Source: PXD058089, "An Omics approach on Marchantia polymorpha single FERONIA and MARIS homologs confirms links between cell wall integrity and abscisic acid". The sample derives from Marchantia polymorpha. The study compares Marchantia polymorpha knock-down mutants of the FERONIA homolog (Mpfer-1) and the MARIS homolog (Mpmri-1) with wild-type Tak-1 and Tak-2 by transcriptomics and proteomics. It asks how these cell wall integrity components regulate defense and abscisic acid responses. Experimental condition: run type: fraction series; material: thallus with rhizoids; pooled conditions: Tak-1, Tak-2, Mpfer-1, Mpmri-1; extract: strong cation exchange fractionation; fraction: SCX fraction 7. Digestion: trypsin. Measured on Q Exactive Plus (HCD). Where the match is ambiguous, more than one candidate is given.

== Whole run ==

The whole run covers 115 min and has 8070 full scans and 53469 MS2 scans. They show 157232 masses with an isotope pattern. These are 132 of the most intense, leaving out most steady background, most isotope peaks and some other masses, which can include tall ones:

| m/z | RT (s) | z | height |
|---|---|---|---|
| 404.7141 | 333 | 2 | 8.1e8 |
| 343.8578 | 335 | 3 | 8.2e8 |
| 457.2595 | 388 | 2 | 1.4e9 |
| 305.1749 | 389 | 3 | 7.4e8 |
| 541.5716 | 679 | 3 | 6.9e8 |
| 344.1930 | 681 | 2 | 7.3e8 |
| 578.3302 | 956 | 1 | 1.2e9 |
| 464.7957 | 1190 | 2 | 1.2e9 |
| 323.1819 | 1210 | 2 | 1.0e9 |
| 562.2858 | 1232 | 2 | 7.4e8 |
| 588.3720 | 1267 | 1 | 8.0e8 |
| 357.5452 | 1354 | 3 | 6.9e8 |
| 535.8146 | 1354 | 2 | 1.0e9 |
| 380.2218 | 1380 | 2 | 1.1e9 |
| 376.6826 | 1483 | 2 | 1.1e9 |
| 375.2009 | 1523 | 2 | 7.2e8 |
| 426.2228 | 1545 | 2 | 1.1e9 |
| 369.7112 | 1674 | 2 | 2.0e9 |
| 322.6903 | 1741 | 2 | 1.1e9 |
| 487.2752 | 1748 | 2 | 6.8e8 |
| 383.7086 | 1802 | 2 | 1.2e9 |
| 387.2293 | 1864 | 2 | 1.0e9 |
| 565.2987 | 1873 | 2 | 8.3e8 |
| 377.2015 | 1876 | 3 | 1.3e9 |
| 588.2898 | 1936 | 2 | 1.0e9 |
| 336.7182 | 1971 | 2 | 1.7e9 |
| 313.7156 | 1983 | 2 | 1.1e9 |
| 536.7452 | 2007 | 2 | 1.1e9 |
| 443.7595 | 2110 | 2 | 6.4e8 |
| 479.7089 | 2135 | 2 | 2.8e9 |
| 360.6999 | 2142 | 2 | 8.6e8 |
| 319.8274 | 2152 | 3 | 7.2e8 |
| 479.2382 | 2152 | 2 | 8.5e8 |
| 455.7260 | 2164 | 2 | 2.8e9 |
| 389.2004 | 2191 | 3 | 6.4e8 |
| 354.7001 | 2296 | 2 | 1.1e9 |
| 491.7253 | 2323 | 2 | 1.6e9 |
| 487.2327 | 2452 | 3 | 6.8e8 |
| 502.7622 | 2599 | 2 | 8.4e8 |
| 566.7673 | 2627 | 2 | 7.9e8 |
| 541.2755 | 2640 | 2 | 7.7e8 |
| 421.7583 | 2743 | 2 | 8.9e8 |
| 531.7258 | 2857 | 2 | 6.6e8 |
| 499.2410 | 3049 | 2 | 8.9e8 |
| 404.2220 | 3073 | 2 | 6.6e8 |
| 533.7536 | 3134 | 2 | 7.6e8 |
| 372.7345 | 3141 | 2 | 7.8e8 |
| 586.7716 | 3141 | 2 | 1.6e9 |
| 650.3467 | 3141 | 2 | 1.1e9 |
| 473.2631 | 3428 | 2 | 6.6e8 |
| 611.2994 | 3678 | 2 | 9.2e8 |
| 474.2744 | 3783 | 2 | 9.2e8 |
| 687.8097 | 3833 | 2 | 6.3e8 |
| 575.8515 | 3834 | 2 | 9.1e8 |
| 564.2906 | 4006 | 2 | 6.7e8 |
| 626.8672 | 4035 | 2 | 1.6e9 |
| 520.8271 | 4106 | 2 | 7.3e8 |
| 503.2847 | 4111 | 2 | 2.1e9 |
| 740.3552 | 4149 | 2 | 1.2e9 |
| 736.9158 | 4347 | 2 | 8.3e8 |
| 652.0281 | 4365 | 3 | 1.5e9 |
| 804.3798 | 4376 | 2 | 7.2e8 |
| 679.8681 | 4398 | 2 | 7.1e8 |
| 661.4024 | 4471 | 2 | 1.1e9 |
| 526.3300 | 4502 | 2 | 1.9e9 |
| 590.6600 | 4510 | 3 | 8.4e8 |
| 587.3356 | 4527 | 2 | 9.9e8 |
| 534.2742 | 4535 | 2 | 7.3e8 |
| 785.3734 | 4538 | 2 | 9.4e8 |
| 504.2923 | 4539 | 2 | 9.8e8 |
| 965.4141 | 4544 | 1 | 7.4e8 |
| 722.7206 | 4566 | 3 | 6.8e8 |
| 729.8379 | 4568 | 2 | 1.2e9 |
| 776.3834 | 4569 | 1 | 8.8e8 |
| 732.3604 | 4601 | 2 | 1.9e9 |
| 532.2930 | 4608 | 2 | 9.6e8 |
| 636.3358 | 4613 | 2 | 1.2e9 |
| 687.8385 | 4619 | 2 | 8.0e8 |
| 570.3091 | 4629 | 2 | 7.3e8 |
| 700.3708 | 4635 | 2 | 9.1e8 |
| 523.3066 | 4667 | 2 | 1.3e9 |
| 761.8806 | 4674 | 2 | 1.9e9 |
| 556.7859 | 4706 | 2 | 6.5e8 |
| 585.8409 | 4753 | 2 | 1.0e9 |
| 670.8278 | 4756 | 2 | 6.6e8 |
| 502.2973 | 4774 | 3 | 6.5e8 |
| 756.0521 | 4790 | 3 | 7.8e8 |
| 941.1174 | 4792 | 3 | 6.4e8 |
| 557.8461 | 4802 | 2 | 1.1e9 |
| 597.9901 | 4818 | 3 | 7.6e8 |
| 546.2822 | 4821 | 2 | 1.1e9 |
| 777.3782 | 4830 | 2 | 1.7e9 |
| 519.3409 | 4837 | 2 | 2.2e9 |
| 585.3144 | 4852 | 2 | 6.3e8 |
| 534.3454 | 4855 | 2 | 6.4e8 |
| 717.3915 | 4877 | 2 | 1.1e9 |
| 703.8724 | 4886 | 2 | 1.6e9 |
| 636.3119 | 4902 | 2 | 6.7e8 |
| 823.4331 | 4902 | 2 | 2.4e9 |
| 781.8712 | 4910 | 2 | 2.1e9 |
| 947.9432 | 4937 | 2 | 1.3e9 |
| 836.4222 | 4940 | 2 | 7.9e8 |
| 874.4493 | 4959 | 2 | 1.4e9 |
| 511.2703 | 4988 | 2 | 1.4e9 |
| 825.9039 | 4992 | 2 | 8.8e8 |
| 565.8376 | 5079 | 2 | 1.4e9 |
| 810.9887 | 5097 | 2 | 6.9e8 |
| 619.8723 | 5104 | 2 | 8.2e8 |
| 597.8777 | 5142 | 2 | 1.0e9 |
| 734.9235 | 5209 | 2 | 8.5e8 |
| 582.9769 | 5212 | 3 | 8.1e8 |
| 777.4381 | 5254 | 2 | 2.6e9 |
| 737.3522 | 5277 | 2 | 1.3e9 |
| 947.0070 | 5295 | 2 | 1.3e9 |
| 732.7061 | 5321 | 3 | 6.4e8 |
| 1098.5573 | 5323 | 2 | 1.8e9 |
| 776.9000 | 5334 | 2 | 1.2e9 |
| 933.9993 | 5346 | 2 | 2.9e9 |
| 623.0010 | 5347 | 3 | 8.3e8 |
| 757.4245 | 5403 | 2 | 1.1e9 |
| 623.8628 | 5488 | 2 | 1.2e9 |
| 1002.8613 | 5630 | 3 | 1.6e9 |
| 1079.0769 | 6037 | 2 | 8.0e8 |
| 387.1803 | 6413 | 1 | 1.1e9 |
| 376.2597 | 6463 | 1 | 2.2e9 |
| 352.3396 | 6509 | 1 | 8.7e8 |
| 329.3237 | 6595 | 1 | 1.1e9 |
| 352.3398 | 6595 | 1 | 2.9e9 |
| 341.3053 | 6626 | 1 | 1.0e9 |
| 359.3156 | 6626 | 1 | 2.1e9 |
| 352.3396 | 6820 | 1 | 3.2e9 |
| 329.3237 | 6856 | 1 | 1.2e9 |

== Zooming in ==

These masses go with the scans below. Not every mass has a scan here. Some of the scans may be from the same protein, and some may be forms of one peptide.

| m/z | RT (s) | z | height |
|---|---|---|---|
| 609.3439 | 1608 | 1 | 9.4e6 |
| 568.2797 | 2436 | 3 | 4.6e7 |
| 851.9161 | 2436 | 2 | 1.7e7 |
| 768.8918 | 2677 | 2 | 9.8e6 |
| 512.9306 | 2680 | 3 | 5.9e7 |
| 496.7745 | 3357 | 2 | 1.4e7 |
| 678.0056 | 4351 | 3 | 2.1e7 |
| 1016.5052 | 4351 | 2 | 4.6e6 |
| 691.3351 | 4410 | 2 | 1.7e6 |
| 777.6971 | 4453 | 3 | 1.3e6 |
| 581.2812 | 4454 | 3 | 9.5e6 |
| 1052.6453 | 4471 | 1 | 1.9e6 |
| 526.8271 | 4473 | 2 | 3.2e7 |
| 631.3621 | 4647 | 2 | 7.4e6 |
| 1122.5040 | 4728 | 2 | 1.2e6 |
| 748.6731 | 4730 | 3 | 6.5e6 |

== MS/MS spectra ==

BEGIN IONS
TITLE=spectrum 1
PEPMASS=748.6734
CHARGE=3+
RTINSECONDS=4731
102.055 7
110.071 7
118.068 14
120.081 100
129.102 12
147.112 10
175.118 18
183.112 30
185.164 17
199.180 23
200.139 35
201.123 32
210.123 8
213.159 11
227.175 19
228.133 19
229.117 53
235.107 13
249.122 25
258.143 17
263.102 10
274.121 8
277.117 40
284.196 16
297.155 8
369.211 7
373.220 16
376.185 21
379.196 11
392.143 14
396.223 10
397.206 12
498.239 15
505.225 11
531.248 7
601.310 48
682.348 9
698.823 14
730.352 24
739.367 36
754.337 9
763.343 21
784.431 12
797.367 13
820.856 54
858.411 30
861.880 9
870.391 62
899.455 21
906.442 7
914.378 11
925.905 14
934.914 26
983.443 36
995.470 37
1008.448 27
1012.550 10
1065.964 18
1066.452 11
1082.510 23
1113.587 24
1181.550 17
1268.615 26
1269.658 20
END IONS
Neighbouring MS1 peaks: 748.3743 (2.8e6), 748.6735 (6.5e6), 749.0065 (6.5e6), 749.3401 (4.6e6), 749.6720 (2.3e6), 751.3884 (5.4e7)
Labelled peaks: 175.118 = y1 +R, 373.220 = y3 +PT, 601.310 = y5 +PM, 730.352 = y6 +E, 858.411 = y7 +Q, 995.470 = y8 +H, 498.239 = y8²⁺, 1181.550 = y9 +W, 698.823 = y11²⁺ +NT, 763.343 = y12²⁺ +E, 820.856 = y13²⁺ +D, 870.391 = y14²⁺ +V, 934.914 = y15²⁺ +E, 1008.448 = y16²⁺ +F, 1065.964 = y17²⁺ +D, 229.117 = b2 +LD, 376.185 = b3 +F, 505.225 = b4 +E, 754.337 = y12-H2O²⁺, 925.905 = y15-H2O²⁺, 201.123 = a2, 235.107 = int DF-CO, 249.122 = int FE-CO, 263.102 = int DF, 277.117 = int FE, 392.143 = int DFE, 102.055 = Imm-E, 110.071 = Imm-H, 120.081 = Imm-F
Proposed peptide: LDFEVDENTWHQEPMPTR
How sure: 99%
Runners-up: none found
Likely also present: QVSVVWDAYEATK (2+, m/z 748.38): 147.112 = y1, 228.133 = b2, 797.367 = y7, 983.443 = y8, 1082.510 = y9, 1268.615 = y11

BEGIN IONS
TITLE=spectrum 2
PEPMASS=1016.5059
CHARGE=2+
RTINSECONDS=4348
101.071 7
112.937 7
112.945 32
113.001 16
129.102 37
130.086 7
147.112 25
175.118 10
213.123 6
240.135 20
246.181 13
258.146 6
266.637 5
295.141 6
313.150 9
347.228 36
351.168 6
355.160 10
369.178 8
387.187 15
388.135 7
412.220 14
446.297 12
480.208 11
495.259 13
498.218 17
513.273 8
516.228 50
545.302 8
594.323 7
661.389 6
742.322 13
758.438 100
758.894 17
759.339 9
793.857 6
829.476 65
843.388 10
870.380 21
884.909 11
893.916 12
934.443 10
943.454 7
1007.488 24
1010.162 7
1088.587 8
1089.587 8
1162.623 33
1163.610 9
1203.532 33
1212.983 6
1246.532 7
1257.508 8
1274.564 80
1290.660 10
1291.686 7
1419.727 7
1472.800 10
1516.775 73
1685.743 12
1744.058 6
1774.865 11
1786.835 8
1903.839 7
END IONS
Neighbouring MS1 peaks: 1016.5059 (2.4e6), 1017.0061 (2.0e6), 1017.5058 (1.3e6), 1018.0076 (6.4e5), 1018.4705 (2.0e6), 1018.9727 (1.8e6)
Labelled peaks: 147.112 = y1 +K, 246.181 = y2 +V, 347.228 = y3 +T, 446.297 = y4 +V, 661.389 = y6 +SQ, 758.438 = y7 +P, 829.476 = y8 +A, 1162.623 = y10 +FW, 1419.727 = y12 +EQ, 1516.775 = y13 +P, 758.894 = y13²⁺, 1774.865 = y15 +EE, 258.146 = b2 +KE, 387.187 = b3 +E, 516.228 = b4 +E, 742.322 = b6 +PE, 870.380 = b7 +Q, 1203.532 = b9 +FW, 1274.564 = b10 +A, 793.857 = b13²⁺ +PSQ, 843.388 = b14²⁺ +V, 1786.835 = b15 +T, 893.916 = b15²⁺, 943.454 = b16²⁺ +V, 129.102 = y1-H2O, 130.086 = y1-NH3, 240.135 = b2-H2O, 369.178 = b3-H2O, 498.218 = b4-H2O, 884.909 = b15-H2O²⁺, 934.443 = b16-H2O²⁺, 1007.488 = p-H2O²⁺, 295.141 = int PSQ-H2O, 313.150 = int PSQ, 355.160 = int PEQ, 388.135 = int EEE, 412.220 = int PSQV, 759.339 = int PEQFWA, 101.071 = Imm-Q
Proposed peptide: KEEEPEQFWAPSQVTVK
How sure: 99%
Runners-up: none found

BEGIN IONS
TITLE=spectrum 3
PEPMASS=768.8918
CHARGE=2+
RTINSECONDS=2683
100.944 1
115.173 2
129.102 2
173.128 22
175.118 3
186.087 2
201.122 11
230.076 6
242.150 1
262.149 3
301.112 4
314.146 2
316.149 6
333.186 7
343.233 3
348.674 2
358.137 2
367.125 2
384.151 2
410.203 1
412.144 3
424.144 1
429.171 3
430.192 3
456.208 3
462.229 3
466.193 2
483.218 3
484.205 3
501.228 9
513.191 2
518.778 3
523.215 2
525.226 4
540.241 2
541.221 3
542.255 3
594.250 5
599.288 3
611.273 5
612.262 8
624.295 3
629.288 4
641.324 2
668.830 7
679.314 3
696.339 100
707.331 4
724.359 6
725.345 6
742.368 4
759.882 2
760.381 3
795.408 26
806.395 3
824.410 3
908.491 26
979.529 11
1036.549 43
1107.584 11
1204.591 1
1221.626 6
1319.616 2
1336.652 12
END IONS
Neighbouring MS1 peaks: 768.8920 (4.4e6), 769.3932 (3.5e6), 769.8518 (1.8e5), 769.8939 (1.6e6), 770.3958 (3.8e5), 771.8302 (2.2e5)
Labelled peaks: 175.118 = y1 +R, 262.149 = y2 +S, 333.186 = y3 +A, 462.229 = y4 +E, 599.288 = y5 +H, 696.339 = y6 +P, 795.408 = y7 +V, 908.491 = y8 +L, 979.529 = y9 +A, 1036.549 = y10 +G, 518.778 = y10²⁺, 1107.584 = y11 +A, 1221.626 = y12 +N, 1336.652 = y13 +D, 668.830 = y13²⁺, 201.122 = b2 +TV, 316.149 = b3 +D, 430.192 = b4 +N, 501.228 = b5 +A, 629.288 = b7 +GA, 742.368 = b8 +L, 1204.591 = b12, 679.314 = y6-NH3, 483.218 = b5-H2O, 484.205 = b5-NH3, 540.241 = b6-H2O, 541.221 = b6-NH3, 611.273 = b7-H2O, 612.262 = b7-NH3, 724.359 = b8-H2O, 725.345 = b8-NH3, 824.410 = b9-NH3, 173.128 = a2, 759.882 = p-H2O²⁺, 760.381 = p-NH3²⁺, 186.087 = int NA, 230.076 = int DN, 242.150 = int GAL, 301.112 = int DNA, 314.146 = int NAGA, 358.137 = int DNAG
Proposed peptide: TVDNAGALVPHEASR
How sure: 99%
Runners-up: none found

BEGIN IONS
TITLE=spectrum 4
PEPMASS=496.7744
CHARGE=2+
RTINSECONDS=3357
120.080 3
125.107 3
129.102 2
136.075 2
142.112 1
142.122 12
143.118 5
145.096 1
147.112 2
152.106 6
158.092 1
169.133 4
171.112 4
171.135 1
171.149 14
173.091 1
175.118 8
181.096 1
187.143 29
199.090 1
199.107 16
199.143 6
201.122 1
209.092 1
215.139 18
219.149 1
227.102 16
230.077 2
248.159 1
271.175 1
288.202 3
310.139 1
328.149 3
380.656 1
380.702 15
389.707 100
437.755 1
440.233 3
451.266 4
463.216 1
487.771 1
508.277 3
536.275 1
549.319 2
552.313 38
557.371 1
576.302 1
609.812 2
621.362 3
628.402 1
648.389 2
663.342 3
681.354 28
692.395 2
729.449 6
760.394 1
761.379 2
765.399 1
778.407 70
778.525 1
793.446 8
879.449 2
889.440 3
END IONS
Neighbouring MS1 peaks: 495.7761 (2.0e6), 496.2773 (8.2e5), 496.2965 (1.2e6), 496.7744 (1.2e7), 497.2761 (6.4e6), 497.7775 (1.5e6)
Labelled peaks: 175.118 = y1 +R, 288.202 = y2 +L, 451.266 = y3 +Y, 552.313 = y4 +T, 681.354 = y5 +E, 778.407 = y6 +P, 389.707 = y6²⁺, 879.449 = y7 +T, 440.233 = y7²⁺, 215.139 = b2 +LT, 158.092 = y1-NH3, 271.175 = y2-NH3, 663.342 = y5-H2O, 760.394 = y6-H2O, 761.379 = y6-NH3, 380.702 = y6-H2O²⁺, 187.143 = a2, 487.771 = p-H2O²⁺, 171.112 = int TP-CO, 181.096 = int TP-H2O, 199.107 = int TP, 209.092 = int PE-H2O, 227.102 = int PE, 310.139 = int TPE-H2O, 328.149 = int TPE, 136.075 = Imm-Y
Proposed peptide: LTPETYLR
How sure: 99%
Runners-up: none found

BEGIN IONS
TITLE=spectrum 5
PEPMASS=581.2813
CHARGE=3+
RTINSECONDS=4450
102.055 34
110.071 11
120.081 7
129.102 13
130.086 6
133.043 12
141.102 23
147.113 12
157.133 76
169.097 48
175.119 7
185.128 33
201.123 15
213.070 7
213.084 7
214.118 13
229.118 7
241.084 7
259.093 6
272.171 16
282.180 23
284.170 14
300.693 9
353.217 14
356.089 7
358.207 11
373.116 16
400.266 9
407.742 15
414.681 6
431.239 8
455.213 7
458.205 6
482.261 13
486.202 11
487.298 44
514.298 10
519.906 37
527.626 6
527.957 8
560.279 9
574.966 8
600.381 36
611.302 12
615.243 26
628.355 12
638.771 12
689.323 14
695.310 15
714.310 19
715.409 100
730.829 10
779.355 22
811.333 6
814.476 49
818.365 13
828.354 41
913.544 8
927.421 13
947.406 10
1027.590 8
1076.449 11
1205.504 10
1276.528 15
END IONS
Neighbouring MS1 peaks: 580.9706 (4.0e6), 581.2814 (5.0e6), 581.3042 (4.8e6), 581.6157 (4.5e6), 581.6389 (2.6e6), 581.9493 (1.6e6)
Labelled peaks: 147.113 = y1 +K, 284.170 = y2 +H, 431.239 = y3 +F, 560.279 = y4 +E, 689.323 = y5 +E, 818.365 = y6 +E, 947.406 = y7 +E, 1076.449 = y8 +E, 1276.528 = y10 +AE, 638.771 = y10²⁺, 695.310 = y11²⁺ +L, 730.829 = y12²⁺ +A, 779.355 = y13²⁺ +P, 519.906 = y13³⁺, 185.128 = b2 +AL, 282.180 = b3 +P, 353.217 = b4 +A, 129.102 = y1-H2O, 130.086 = y1-NH3, 157.133 = a2, 482.261 = int PALAE, 611.302 = int PALAEE, 102.055 = Imm-E, 110.071 = Imm-H, 120.081 = Imm-F
Proposed peptide: ALPALAEEEEEEFHK
How sure: 99%
Runners-up: none found
Likely also present: C[Carbamidomethyl]PDIEVNVVDISKPR (3+, m/z 580.97): 175.119 = y1, 272.171 = y2, 373.116 = b3, 400.266 = y3, 486.202 = b4, 487.298 = y4, 600.381 = y5, 615.243 = b5, 714.310 = b6, 715.409 = y6, 814.476 = y7, 828.354 = b7, 913.544 = y8, 927.421 = b8, 1027.590 = y9

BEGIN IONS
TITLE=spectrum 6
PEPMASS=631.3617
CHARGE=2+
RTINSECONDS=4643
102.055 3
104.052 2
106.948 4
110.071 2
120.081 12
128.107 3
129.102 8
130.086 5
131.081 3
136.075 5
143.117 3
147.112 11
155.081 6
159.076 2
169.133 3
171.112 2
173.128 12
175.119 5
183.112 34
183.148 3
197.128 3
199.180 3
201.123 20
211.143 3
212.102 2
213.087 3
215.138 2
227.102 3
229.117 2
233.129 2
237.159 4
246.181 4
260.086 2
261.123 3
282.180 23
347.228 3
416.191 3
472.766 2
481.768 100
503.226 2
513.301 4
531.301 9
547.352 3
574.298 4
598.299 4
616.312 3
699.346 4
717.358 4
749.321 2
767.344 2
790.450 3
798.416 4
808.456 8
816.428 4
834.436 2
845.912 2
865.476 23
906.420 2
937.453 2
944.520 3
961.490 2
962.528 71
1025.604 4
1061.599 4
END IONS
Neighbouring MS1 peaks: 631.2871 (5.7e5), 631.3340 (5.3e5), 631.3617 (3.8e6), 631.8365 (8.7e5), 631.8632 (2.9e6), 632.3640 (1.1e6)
Labelled peaks: 147.112 = y1 +K, 246.181 = y2 +V, 347.228 = y3 +T, 808.456 = y8, 865.476 = y9 +G, 962.528 = y10 +P, 481.768 = y10²⁺, 1061.599 = y11 +V, 531.301 = y11²⁺, 201.123 = b2 +VT, 129.102 = y1-H2O, 130.086 = y1-NH3, 790.450 = y8-H2O, 944.520 = y10-H2O, 472.766 = y10-H2O²⁺, 183.112 = b2-H2O, 282.180 = b3-H2O, 173.128 = a2, 155.081 = int PG, 169.133 = int VP-CO, 197.128 = int VP, 212.102 = int PGG, 215.138 = int LT, 416.191 = int PGGGF, 503.226 = int PGGGFS, 120.081 = Imm-F
Proposed peptide: VTVPGGGFSLTVK
How sure: 99%
Runners-up: none found

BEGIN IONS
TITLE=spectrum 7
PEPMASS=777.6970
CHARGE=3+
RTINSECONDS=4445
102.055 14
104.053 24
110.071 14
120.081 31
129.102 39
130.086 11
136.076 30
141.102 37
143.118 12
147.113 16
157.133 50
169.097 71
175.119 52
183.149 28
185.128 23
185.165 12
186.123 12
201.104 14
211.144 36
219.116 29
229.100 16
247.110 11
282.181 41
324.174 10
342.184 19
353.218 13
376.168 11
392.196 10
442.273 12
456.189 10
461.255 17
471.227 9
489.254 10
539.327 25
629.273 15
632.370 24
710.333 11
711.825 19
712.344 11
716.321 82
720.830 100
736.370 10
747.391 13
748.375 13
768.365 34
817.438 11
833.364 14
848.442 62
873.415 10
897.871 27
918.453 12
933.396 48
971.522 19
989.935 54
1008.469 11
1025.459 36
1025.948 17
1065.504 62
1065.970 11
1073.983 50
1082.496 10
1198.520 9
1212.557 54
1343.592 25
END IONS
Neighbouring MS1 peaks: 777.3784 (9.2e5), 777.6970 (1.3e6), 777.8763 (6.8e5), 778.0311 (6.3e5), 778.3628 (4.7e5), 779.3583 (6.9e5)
Relative to scan 5, this peptide measures about 589.25 Da heavier. Shared peaks include scan 5's b2, b3, b4 and y1. Moved by the same mass, divided by the ion's charge: that scan's y2 to 873.415 (y7 here), y10²⁺ to 933.396 (y15²⁺ here), y11²⁺ to 989.935 (y16²⁺ here), y12²⁺ to 1025.459 (y17²⁺ here), y13²⁺ to 1073.983 (y18²⁺ here).
Labelled peaks: 147.113 = y1 +K, 392.196 = y3 +MN, 736.370 = y6 +KTD, 873.415 = y7 +H, 897.871 = y14²⁺, 933.396 = y15²⁺ +A, 989.935 = y16²⁺ +L, 1025.459 = y17²⁺ +A, 1073.983 = y18²⁺ +P, 716.321 = y18³⁺, 185.128 = b2 +AL, 282.181 = b3 +P, 353.218 = b4 +A, 129.102 = y1-H2O, 130.086 = y1-NH3, 157.133 = a2, 102.055 = Imm-E, 104.053 = Imm-M, 110.071 = Imm-H, 120.081 = Imm-F
Proposed peptide: ALPALAEEEEEEFHKTDMNK
How sure: 99%
Runners-up: none found

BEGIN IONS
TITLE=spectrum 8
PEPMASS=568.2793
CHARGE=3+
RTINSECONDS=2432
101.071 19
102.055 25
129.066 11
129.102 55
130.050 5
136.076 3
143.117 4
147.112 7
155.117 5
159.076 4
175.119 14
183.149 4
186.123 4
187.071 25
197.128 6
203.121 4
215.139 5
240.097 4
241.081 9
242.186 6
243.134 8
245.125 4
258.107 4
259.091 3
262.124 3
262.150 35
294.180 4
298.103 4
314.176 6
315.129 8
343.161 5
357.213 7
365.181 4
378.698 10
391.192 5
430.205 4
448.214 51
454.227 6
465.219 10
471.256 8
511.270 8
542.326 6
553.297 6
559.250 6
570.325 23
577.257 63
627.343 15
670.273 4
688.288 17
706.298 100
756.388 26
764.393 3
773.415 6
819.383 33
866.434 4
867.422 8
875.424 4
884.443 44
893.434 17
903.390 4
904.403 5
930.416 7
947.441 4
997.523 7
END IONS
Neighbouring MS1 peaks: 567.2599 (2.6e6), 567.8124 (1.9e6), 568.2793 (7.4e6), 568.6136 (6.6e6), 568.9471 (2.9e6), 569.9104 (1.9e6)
Labelled peaks: 175.119 = y1 +R, 262.150 = y2 +S, 391.192 = y3 +E, 448.214 = y4 +G, 577.257 = y5 +E, 706.298 = y6 +E, 819.383 = y7 +I, 947.441 = y8 +Q, 357.213 = b3 +KVE, 471.256 = b4 +N, 570.325 = b5 +V, 627.343 = b6 +G, 314.176 = b6²⁺, 756.388 = b7 +E, 378.698 = b7²⁺, 884.443 = b8 +Q, 997.523 = b9 +I, 245.125 = y2-NH3, 430.205 = y4-H2O, 559.250 = y5-H2O, 688.288 = y6-H2O, 930.416 = y8-NH3, 465.219 = y8-H2O²⁺, 454.227 = b4-NH3, 553.297 = b5-NH3, 866.434 = b8-H2O, 867.422 = b8-NH3, 542.326 = a5, 159.076 = int GE-CO, 187.071 = int GE, 215.139 = int IE-CO, 240.097 = int EQ-H2O, 241.081 = int EE-H2O, 243.134 = int IE, 258.107 = int EQ, 259.091 = int EE, 315.129 = int GEQ, 343.161 = int VEN, 101.071 = Imm-Q, 102.055 = Imm-E
Proposed peptide: KVENVGEQIEEGESR
How sure: 99%
Runners-up: none found

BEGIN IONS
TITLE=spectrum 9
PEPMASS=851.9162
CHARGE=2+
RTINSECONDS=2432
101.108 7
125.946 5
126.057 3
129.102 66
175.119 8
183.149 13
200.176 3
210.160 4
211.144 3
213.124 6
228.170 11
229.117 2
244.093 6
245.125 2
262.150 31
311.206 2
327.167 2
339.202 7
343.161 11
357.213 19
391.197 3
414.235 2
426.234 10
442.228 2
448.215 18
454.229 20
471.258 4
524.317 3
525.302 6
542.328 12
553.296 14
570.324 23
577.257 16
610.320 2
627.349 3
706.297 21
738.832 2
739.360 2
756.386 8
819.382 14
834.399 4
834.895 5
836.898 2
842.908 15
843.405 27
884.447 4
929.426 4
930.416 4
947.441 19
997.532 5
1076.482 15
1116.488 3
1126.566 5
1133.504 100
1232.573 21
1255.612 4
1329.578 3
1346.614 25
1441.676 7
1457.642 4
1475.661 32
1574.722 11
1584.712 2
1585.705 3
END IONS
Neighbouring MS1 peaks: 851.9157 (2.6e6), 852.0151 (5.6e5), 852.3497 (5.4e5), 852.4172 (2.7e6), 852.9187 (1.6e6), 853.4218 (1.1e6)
The same neutral mass as scan 8, at another charge and at about the same time. Recurring here: scan 8's y1, y2, y3, y4, y5, y6, y7 and y8.
Labelled peaks: 175.119 = y1 +R, 262.150 = y2 +S, 391.197 = y3 +E, 448.215 = y4 +G, 577.257 = y5 +E, 706.297 = y6 +E, 819.382 = y7 +I, 947.441 = y8 +Q, 1076.482 = y9 +E, 1133.504 = y10 +G, 1232.573 = y11 +V, 1346.614 = y12 +N, 1475.661 = y13 +E, 1574.722 = y14 +V, 228.170 = b2 +KV, 357.213 = b3 +E, 471.258 = b4 +N, 570.324 = b5 +V, 627.349 = b6 +G, 756.386 = b7 +E, 884.447 = b8 +Q, 997.532 = b9 +I, 1126.566 = b10 +E, 1255.612 = b11 +E, 1441.676 = b13 +GE, 245.125 = y2-NH3, 929.426 = y8-H2O, 930.416 = y8-NH3, 1116.488 = y10-NH3, 1329.578 = y12-NH3, 1457.642 = y13-H2O, 210.160 = b2-H2O, 211.144 = b2-NH3, 339.202 = b3-H2O, 454.229 = b4-NH3, 553.296 = b5-NH3, 610.320 = b6-NH3, 739.360 = b7-NH3, 101.108 = a1, 200.176 = a2, 542.328 = a5, 842.908 = p-H2O²⁺, 843.405 = p-NH3²⁺, 229.117 = int VE, 244.093 = int EN, 343.161 = int VEN, 442.228 = int VENV
Proposed peptide: KVENVGEQIEEGESR
How sure: 99%
Runners-up: none found

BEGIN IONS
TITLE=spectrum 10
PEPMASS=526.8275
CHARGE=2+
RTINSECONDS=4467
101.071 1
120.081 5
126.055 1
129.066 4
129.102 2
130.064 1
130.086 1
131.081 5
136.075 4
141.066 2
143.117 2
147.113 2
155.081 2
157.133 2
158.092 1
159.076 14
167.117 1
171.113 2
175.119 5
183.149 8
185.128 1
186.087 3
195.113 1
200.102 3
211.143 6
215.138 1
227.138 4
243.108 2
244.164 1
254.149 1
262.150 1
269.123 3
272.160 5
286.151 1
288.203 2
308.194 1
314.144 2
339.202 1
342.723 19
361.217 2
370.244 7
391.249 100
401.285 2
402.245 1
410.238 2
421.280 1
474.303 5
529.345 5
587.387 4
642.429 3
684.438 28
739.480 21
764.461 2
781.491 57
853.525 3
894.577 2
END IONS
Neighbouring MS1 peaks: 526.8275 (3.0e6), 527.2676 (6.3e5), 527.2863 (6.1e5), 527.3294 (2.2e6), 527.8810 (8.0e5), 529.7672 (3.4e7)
Labelled peaks: 175.119 = y1 +R, 262.150 = y2 +S, 361.217 = y3 +V, 474.303 = y4 +I, 587.387 = y5 +L, 684.438 = y6 +P, 342.723 = y6²⁺, 781.491 = y7 +P, 391.249 = y7²⁺, 894.577 = y8 +L, 159.076 = b2 +SA, 272.160 = b3 +L, 158.092 = y1-NH3, 764.461 = y7-NH3, 141.066 = b2-H2O, 254.149 = b3-H2O, 131.081 = a2, 244.164 = a3, 157.133 = int AL-CO, 167.117 = int PP-CO, 183.149 = int LP-CO, 185.128 = int AL, 195.113 = int PP, 211.143 = int LP, 308.194 = int LPP, 421.280 = int LPPL
Proposed peptide: SALPPLIVSR
How sure: 99%
Runners-up: none found

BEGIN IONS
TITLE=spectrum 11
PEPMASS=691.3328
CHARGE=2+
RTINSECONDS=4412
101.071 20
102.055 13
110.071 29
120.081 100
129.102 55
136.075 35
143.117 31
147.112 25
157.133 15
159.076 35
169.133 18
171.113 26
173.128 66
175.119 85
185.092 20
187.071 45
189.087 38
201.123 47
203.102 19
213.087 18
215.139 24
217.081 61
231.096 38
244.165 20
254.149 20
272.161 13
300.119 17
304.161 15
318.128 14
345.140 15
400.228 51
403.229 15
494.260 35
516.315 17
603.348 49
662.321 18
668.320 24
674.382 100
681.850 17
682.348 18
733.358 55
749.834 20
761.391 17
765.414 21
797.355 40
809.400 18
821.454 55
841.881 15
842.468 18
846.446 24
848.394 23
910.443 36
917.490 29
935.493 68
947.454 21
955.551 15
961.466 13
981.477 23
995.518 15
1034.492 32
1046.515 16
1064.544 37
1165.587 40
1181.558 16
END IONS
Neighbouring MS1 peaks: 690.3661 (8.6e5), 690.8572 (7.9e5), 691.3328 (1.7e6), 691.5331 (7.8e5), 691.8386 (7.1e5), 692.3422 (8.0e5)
Labelled peaks: 175.119 = y1 +R, 304.161 = y2 +E, 403.229 = y3 +V, 516.315 = y4 +L, 603.348 = y5 +S, 674.382 = y6 +A, 821.454 = y7 +F, 935.493 = y8 +N, 1064.544 = y9 +E, 1165.587 = y10 +T, 217.081 = b2 +SE, 318.128 = b3 +T, 917.490 = y8-H2O, 1046.515 = y9-H2O, 300.119 = b3-H2O, 189.087 = a2, 254.149 = int ASL-H2O, 272.161 = int ASL, 345.140 = int TEN, 102.055 = Imm-E, 120.081 = Imm-F
Proposed peptide: SETENFASLVER
How sure: 99%
Runners-up: none found

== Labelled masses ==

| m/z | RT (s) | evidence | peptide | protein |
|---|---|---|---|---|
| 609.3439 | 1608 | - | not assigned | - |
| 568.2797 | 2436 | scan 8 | KVENVGEQIEEGESR | Uncharacterized protein (A0A176WDG1) |
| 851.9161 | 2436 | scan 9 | KVENVGEQIEEGESR | Uncharacterized protein (A0A176WDG1) |
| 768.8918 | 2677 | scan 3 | TVDNAGALVPHEASR | Uncharacterized protein (A0AAF6BYC1) |
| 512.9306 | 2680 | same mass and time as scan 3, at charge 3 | TVDNAGALVPHEASR | Uncharacterized protein (A0AAF6BYC1) |
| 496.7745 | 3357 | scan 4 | LTPETYLR | Exocyst component Exo84 C-terminal domain-containing protein (A0A176VRM7) |
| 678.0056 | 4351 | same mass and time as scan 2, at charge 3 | KEEEPEQFWAPSQVTVK | Uncharacterized protein (A0A176WDG1) |
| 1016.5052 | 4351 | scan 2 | KEEEPEQFWAPSQVTVK | Uncharacterized protein (A0A176WDG1) |
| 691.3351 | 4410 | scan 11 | SETENFASLVER | Exocyst component Exo84 C-terminal domain-containing protein (A0A176VRM7) |
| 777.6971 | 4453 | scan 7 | ALPALAEEEEEEFHKTDMNK | Exocyst component Exo84 C-terminal domain-containing protein (A0A176VRM7) |
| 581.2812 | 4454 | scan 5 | ALPALAEEEEEEFHK | Exocyst component Exo84 C-terminal domain-containing protein (A0A176VRM7) |
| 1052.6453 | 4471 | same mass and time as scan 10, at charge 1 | SALPPLIVSR | Uncharacterized protein (A0A176WDG1) |
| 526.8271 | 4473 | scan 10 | SALPPLIVSR | Uncharacterized protein (A0A176WDG1) |
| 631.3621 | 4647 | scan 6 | VTVPGGGFSLTVK | Exocyst component Exo84 C-terminal domain-containing protein (A0A176VRM7) |
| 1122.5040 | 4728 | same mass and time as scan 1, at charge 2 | LDFEVDENTWHQEPMPTR | Exocyst component Exo84 C-terminal domain-containing protein (A0A176VRM7) |
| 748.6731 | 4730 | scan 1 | LDFEVDENTWHQEPMPTR | Exocyst component Exo84 C-terminal domain-containing protein (A0A176VRM7) |

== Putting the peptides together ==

- Scans 1, 4, 5, 6, 7 and 11: 6 peptides of Exocyst component Exo84 C-terminal domain-containing protein (AXG93_2997s1250, A0A176VRM7). These scans cover residues 316-327, 415-427, 476-495 and 595-620 of its 784 residues.
- Scans 2, 8, 9 and 10: 3 peptides of Uncharacterized protein (AXG93_2508s1210, A0A176WDG1). These scans cover residues 53-69, 191-200 and 247-261 of its 375 residues.